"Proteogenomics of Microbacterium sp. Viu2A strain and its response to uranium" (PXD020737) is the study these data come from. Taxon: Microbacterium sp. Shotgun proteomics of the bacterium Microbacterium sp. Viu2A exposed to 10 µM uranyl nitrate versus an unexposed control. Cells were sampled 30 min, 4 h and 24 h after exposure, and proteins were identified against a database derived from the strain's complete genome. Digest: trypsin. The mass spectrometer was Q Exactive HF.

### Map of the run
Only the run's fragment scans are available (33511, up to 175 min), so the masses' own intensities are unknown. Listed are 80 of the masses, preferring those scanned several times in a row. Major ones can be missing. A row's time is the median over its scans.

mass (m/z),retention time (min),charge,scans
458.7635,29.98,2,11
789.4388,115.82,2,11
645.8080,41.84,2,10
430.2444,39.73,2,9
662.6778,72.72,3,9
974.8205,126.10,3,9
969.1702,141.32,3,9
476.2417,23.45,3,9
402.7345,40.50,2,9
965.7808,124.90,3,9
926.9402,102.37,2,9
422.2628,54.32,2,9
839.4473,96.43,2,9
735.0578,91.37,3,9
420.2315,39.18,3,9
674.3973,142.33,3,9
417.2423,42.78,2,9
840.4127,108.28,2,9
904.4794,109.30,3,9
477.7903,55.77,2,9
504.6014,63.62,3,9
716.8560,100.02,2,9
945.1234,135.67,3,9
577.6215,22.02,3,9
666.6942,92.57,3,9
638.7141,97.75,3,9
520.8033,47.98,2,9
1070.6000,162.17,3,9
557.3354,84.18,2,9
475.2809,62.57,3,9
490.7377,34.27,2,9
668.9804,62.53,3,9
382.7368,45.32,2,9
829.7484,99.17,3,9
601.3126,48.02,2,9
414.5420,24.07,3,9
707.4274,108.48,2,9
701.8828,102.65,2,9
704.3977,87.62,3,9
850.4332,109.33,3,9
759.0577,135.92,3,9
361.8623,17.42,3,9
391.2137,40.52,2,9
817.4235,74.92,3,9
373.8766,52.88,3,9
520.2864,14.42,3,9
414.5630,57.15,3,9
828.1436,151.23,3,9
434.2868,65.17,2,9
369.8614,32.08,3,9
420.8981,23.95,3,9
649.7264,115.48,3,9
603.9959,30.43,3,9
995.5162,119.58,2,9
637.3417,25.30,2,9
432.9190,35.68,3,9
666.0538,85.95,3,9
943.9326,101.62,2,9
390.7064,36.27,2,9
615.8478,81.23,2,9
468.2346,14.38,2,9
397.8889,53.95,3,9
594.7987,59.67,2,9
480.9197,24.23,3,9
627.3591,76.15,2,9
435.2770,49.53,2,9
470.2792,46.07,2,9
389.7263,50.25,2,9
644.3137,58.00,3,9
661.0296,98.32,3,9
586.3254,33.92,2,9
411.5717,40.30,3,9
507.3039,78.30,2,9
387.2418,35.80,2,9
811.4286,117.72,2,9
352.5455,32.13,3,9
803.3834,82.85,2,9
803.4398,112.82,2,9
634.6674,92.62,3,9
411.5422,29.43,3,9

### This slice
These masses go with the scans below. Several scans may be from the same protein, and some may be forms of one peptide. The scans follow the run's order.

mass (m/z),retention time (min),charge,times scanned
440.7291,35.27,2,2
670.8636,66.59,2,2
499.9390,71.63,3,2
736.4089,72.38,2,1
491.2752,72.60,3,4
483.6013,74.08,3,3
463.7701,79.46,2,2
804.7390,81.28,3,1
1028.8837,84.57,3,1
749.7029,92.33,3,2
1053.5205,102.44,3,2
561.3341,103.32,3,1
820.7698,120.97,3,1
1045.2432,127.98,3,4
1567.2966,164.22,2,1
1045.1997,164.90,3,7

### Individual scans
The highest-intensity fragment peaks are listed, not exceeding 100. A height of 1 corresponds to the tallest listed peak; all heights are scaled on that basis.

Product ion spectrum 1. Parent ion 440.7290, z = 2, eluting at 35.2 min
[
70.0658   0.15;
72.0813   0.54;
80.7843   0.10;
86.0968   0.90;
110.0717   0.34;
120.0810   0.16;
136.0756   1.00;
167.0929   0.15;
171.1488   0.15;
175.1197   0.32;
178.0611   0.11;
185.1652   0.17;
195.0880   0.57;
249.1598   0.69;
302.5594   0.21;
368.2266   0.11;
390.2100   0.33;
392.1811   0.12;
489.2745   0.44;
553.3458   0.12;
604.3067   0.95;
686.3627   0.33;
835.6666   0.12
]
Match: LYDVTGGR
Estimated probability: 98%
Interpreted peaks: 136.0756: immonium Y, 604.3067: y6, 86.0968: immonium L/I, 249.1598: a2, 72.0813: immonium V, 489.2745: y5, 390.2100: y4, 175.1197: y1, 392.1811: b3

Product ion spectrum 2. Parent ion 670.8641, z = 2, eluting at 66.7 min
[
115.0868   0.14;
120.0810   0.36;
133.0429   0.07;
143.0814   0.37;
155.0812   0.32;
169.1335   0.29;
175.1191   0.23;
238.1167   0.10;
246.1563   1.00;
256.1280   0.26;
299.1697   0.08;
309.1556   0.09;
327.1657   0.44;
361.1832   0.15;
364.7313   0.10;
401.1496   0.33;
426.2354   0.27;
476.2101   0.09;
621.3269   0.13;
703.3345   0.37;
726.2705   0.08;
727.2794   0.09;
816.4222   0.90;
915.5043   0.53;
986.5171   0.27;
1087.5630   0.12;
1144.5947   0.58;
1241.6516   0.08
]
Match: VPGTAVLNIDDAR
Estimated probability: 99%
Interpreted peaks: 246.1563: y2, 816.4222: y7, 1144.5947: y11, 327.1657: internal PGTA, 703.3345: y6, 155.0812: internal PG, 169.1335: a2, 426.2354: b5, 256.1280: internal PGT, 175.1191: y1, 361.1832: y3, 621.3269: y12²⁺, 238.1167: internal PGT-H2O, 476.2101: y4, 1241.6516: y12

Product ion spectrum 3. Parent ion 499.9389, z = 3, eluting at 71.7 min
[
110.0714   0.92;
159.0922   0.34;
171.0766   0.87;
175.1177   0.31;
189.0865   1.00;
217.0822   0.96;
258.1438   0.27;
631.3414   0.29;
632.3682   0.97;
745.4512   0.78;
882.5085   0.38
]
Match: TDASVAAHLSSLGLR
Estimated probability: 90%
Interpreted peaks: 189.0865: a2, 632.3682: y6, 217.0822: b2, 110.0714: immonium H, 745.4512: y7, 882.5085: y8, 175.1177: y1, 258.1438: internal ASV

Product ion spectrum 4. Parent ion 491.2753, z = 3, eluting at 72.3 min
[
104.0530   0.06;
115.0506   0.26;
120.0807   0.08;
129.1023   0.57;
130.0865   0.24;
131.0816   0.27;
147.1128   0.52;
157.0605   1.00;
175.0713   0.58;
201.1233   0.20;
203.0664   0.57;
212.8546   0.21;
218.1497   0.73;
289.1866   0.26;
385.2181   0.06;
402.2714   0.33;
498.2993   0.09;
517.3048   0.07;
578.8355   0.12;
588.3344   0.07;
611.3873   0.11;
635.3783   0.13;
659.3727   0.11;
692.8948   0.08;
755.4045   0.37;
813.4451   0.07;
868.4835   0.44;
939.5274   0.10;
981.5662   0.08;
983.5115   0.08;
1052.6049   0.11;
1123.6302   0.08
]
Match: SDIIRLDAADLAAK
Estimated probability: 99%
Interpreted peaks: 218.1497: y2, 175.0713: a2, 129.1023: y1-H2O, 203.0664: b2, 147.1128: y1, 402.2714: y4, 289.1866: y3, 130.0865: y1-NH3, 201.1233: y2-NH3, 635.3783: y12²⁺, 578.8355: y11²⁺, 659.3727: y7, 498.2993: internal DIIR, 692.8948: y13²⁺, 813.4451: b7, 588.3344: y6, 385.2181: internal RLD

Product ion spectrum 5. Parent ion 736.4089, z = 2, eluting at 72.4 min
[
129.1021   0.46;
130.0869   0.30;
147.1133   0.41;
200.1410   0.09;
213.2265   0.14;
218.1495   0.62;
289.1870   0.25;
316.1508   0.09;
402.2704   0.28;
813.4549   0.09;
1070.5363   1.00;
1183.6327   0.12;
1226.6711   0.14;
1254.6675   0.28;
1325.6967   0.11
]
The same neutral mass as scan 4, in a different charge state and at about the same time. The peaks in common include that scan's b7, y1, y2, y3 and y4.
Match: SDIIRLDAADLAAK
Estimated probability: 90%
Interpreted peaks: 1070.5363: b10, 218.1495: y2, 129.1021: y1-H2O, 147.1133: y1, 130.0869: y1-NH3, 1254.6675: b12, 402.2704: y4, 289.1870: y3, 1226.6711: a12, 1183.6327: b11, 1325.6967: b13, 813.4549: b7, 316.1508: b3, 200.1410: y2-H2O

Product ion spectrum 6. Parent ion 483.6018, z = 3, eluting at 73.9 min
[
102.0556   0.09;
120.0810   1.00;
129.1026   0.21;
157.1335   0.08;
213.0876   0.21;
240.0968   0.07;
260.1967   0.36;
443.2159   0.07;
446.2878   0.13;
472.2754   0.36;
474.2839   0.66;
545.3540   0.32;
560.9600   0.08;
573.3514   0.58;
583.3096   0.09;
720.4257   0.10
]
Match: RVFAVFEQPDLK
Estimated probability: 90%
Interpreted peaks: 120.0810: b2-NH3²⁺, 474.2839: b4, 573.3514: b5, 260.1967: y2, 472.2754: y4, 545.3540: a5, 129.1026: y1-H2O, 213.0876: internal PD, 446.2878: a4, 720.4257: b6, 102.0556: immonium E, 583.3096: y5-NH3

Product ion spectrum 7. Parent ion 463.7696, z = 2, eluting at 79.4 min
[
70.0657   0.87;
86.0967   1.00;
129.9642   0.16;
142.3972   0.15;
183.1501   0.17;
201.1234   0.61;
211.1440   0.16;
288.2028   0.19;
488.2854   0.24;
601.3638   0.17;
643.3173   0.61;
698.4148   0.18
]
Match: DLPLAELR
Estimated probability: 99%
Interpreted peaks: 86.0967: immonium L/I, 70.0657: immonium P, 201.1234: a2, 488.2854: y4, 288.2028: y2, 698.4148: y6, 601.3638: y5, 183.1501: internal LP-CO, 211.1440: internal LP

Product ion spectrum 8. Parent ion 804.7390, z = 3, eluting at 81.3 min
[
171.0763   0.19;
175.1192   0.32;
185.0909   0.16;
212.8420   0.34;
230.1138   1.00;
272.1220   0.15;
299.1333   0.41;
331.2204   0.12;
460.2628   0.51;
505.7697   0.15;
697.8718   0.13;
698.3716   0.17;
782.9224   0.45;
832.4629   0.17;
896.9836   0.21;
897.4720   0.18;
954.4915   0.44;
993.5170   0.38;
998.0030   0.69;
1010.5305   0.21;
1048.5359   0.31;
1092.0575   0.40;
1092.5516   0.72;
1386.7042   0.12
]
Match: unassigned

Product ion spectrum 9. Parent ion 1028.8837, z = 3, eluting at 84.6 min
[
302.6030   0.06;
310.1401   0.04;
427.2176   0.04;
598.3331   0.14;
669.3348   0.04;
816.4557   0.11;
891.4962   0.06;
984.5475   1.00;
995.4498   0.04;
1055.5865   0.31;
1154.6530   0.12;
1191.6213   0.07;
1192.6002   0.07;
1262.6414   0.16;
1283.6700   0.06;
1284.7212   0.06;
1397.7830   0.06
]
Match: ALRQEPPVANDAPTEVLEVAPAPTTVSVGR
Estimated probability: 90%
Interpreted peaks: 984.5475: y10, 1055.5865: y11, 1262.6414: b12, 598.3331: b5, 1154.6530: y12, 816.4557: y8, 1191.6213: b11, 1283.6700: y13, 891.4962: b8, 427.2176: internal PTEV

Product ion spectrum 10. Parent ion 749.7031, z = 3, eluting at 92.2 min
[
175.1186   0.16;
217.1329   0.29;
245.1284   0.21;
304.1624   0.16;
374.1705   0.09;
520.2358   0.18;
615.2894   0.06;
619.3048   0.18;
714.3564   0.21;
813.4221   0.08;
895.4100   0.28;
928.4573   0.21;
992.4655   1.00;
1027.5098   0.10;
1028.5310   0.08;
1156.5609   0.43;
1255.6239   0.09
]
Match: AGYSVHVVDVEVPFEVSEER
Estimated probability: 99%
Interpreted peaks: 992.4655: y8, 1156.5609: b11, 217.1329: internal PF-CO, 895.4100: y7, 245.1284: internal PF, 714.3564: b7, 928.4573: b9, 619.3048: y5, 520.2358: y4, 304.1624: y2, 175.1186: y1, 1027.5098: b10, 374.1705: internal PFE, 1255.6239: b12, 813.4221: b8, 615.2894: b6

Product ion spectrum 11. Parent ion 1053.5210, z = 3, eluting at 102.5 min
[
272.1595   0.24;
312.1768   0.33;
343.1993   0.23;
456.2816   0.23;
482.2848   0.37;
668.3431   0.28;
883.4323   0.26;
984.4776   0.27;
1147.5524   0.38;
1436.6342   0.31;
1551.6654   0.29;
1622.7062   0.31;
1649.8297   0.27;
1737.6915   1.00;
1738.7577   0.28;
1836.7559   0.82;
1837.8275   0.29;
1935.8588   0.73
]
Match: IALTGLQAENVLVVDADC(cam)EYTNTGEGLHR
Estimated probability: 90%
Interpreted peaks: 1737.6915: y15, 1836.7559: y16, 1935.8588: y17, 1147.5524: y10, 482.2848: y4, 312.1768: y2, 1622.7062: y14, 1436.6342: y12, 1551.6654: y13, 668.3431: y6, 984.4776: y9, 883.4323: y8, 272.1595: internal LTG, 456.2816: b5, 343.1993: internal ALTG

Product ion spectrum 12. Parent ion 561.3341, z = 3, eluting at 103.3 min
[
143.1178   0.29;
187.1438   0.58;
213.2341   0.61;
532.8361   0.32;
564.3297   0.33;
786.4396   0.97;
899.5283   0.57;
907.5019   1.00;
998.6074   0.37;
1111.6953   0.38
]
Match: VGIDSVLVLTGIDRPK
Estimated probability: 90%
Interpreted peaks: 786.4396: y7, 899.5283: y8, 1111.6953: y10, 998.6074: y9

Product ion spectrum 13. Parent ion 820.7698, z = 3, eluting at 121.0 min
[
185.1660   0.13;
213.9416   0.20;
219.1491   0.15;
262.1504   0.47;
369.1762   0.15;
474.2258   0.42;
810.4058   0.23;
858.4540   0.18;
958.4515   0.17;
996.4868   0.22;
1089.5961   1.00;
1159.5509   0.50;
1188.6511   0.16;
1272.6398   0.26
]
Match: VRDDQPVWYLVPDGVVQYIAK
Estimated probability: 90%
Interpreted peaks: 1089.5961: y10, 1159.5509: b9, 1272.6398: b10, 810.4058: b7, 996.4868: b8, 1188.6511: y11, 369.1762: internal VPDG

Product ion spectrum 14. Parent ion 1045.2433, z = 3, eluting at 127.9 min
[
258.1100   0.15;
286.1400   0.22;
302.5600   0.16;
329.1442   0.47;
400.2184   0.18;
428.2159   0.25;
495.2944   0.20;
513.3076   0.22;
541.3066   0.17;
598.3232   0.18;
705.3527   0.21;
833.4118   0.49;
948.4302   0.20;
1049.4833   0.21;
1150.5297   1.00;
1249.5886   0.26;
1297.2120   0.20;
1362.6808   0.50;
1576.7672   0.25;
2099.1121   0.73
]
Match: AAGEVLGPLAGVPLAIKDVLVTTDQPTTSGSR
Estimated probability: 90%
Interpreted peaks: 1150.5297: y11, 2099.1121: y20, 1362.6808: y13, 833.4118: y8, 329.1442: b4, 1249.5886: y12, 1576.7672: y15, 428.2159: b5, 286.1400: internal GEV, 1049.4833: y10, 705.3527: y7, 1297.2120: y26²⁺, 948.4302: y9, 400.2184: a5, 598.3232: b7, 541.3066: b6, 258.1100: internal AGE

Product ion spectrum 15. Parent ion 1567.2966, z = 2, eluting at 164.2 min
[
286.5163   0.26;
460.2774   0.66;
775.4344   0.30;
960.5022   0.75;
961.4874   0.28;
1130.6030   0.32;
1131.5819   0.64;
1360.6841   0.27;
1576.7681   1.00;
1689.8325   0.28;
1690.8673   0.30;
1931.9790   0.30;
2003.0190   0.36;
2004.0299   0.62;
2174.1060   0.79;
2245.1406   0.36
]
Match: AFTNDEVLAGLAELITDETGINASEVALEK
Estimated probability: 90%
Interpreted peaks: 1576.7681: y15, 2174.1060: b21, 960.5022: y9, 460.2774: y4, 1131.5819: b11, 2004.0299: y19+i, 2003.0190: y19, 1130.6030: y11, 1931.9790: y18, 1689.8325: y16, 1360.6841: y13

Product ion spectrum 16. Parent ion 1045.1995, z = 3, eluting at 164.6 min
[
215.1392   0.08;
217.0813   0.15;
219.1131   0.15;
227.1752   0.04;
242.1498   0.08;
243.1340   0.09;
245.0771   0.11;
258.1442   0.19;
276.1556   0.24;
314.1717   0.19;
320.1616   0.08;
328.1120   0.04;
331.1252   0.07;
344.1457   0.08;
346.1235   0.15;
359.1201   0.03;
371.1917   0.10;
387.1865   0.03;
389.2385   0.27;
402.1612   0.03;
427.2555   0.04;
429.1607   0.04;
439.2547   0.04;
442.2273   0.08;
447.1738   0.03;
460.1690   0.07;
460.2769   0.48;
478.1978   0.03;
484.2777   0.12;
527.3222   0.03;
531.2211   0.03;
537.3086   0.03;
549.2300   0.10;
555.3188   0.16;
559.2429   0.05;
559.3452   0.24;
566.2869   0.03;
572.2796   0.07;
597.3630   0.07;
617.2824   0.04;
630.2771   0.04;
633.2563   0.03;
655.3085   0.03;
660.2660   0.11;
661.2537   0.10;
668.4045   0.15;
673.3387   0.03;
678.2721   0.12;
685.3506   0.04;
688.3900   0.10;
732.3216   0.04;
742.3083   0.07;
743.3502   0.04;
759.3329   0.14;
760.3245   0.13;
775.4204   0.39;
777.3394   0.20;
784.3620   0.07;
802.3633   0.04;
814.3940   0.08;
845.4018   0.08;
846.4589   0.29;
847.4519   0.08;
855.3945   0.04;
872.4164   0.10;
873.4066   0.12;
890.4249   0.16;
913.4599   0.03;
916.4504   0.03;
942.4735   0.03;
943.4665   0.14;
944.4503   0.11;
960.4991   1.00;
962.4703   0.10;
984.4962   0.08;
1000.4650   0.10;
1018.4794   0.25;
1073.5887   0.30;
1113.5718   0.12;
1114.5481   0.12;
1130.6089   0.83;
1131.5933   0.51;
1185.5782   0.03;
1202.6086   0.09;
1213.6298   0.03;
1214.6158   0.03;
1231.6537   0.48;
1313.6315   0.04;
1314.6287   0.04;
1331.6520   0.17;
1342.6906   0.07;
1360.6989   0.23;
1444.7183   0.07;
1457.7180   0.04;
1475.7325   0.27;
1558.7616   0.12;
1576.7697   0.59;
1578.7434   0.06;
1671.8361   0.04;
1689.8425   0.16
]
Same neutral mass as scan 15, in a different charge state and at about the same time. The peaks in common include scan 15's y4, y9, y11, y13, y15 and y16.
Match: AFTNDEVLAGLAELITDETGINASEVALEK
Estimated probability: 99%
Interpreted peaks: 960.4991: y9, 1130.6089: y11, 1576.7697: y15, 1231.6537: y12, 460.2769: y4, 775.4204: y7, 1073.5887: y10, 846.4589: y8, 1475.7325: y14, 389.2385: y3, 1018.4794: b10, 276.1556: y2, 559.3452: y5, 1360.6989: y13, 777.3394: b7, 258.1442: y2-H2O, 314.1717: internal LAE, 1331.6520: b13, 890.4249: b8, 1689.8425: y16, 219.1131: b2, 346.1235: internal TDE, 217.0813: internal TD, 759.3329: b7-H2O, 760.3245: b7-NH3, 1113.5718: b11-H2O, 873.4066: b8-NH3, 678.2721: b6, 1558.7616: y15-H2O, 1114.5481: b11-NH3, 660.2660: b6-H2O, 245.0771: internal DE, 661.2537: b6-NH3, 549.2300: b5, 371.1917: internal GLAE, 688.3900: y6, 1000.4650: b10-H2O, 872.4164: b8-H2O, 1202.6086: b12, 243.1340: internal EL, 215.1392: internal IT, 242.1498: internal LAG, 344.1457: internal DEV, 320.1616: b3, 1342.6906: y13-H2O, 331.1252: internal TND, 1444.7183: b14, 460.1690: internal TNDE, 427.2555: internal LAEL, 1314.6287: b13-NH3, 328.1120: internal TDE-H2O, 1313.6315: b13-H2O, 1457.7180: y14-H2O, 227.1752: internal LI, 1671.8361: y16-H2O, 1213.6298: y12-H2O, 387.1865: internal ASEV, 447.1738: internal TDET, 1214.6158: y12-NH3, 531.2211: b5-H2O, 359.1201: internal NDE, 402.1612: internal NASE, 1185.5782: b12-NH3

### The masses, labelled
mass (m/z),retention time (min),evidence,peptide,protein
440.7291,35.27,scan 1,LYDVTGGR,ABC transporter ATP-binding protein/permease (A0ACD4B985)
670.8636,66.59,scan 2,VPGTAVLNIDDAR,murF
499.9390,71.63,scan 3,TDASVAAHLSSLGLR,HAD-IIA family hydrolase (A0ACD4BAA3)
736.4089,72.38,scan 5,SDIIRLDAADLAAK,gatA
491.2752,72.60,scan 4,SDIIRLDAADLAAK,gatA
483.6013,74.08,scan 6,RVFAVFEQPDLK,pepN
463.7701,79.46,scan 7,DLPLAELR,ABC transporter ATP-binding protein/permease (A0ACD4B985)
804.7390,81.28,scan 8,unknown,-
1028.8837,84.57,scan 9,ALRQEPPVANDAPTEVLEVAPAPTTVSVGR,FHA domain-containing protein (A0AAD3X291)
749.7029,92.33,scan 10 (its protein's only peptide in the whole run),AGYSVHVVDVEVPFEVSEER,UDP-N-acetylglucosamine kinase (A0A4Y4B813) (rests on one peptide)
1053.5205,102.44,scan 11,IALTGLQAENVLVVDADC(cam)EYTNTGEGLHR,a variant or close relative of pepN
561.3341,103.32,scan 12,VGIDSVLVLTGIDRPK,HAD-IIA family hydrolase (A0ACD4BAA3)
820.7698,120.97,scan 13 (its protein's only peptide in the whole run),VRDDQPVWYLVPDGVVQYIAK,nadD (rests on one peptide)
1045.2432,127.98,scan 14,AAGEVLGPLAGVPLAIKDVLVTTDQPTTSGSR,a variant or close relative of gatA
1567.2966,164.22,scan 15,AFTNDEVLAGLAELITDETGINASEVALEK,Acyl carrier protein (A0ACD4BAD9)
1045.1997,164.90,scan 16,AFTNDEVLAGLAELITDETGINASEVALEK,Acyl carrier protein (A0ACD4BAD9)

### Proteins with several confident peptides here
- Scans 1 and 7: 2 peptides of ABC transporter ATP-binding protein/permease (NMQ05_05535, A0ACD4B985, Microbacterium maritypicum). These scans cover residues 406-413 and 423-430 of its 643 residues.
- Scans 3 and 12: 2 peptides of HAD-IIA family hydrolase (NMQ05_06760, A0ACD4BAA3, Microbacterium maritypicum). These scans cover residues 61-75 and 237-252 of its 345 residues.
- Scans 4, 5 and 14: 2 peptides of Glutamyl-tRNA(Gln) amidotransferase subunit A (gatA, A0AAD3X4W2, Microbacterium maritypicum) or of its close relatives.
- Scans 6 and 11: 2 peptides of Aminopeptidase N (pepN, A0AAD4A065, Microbacterium maritypicum) or of its close relatives.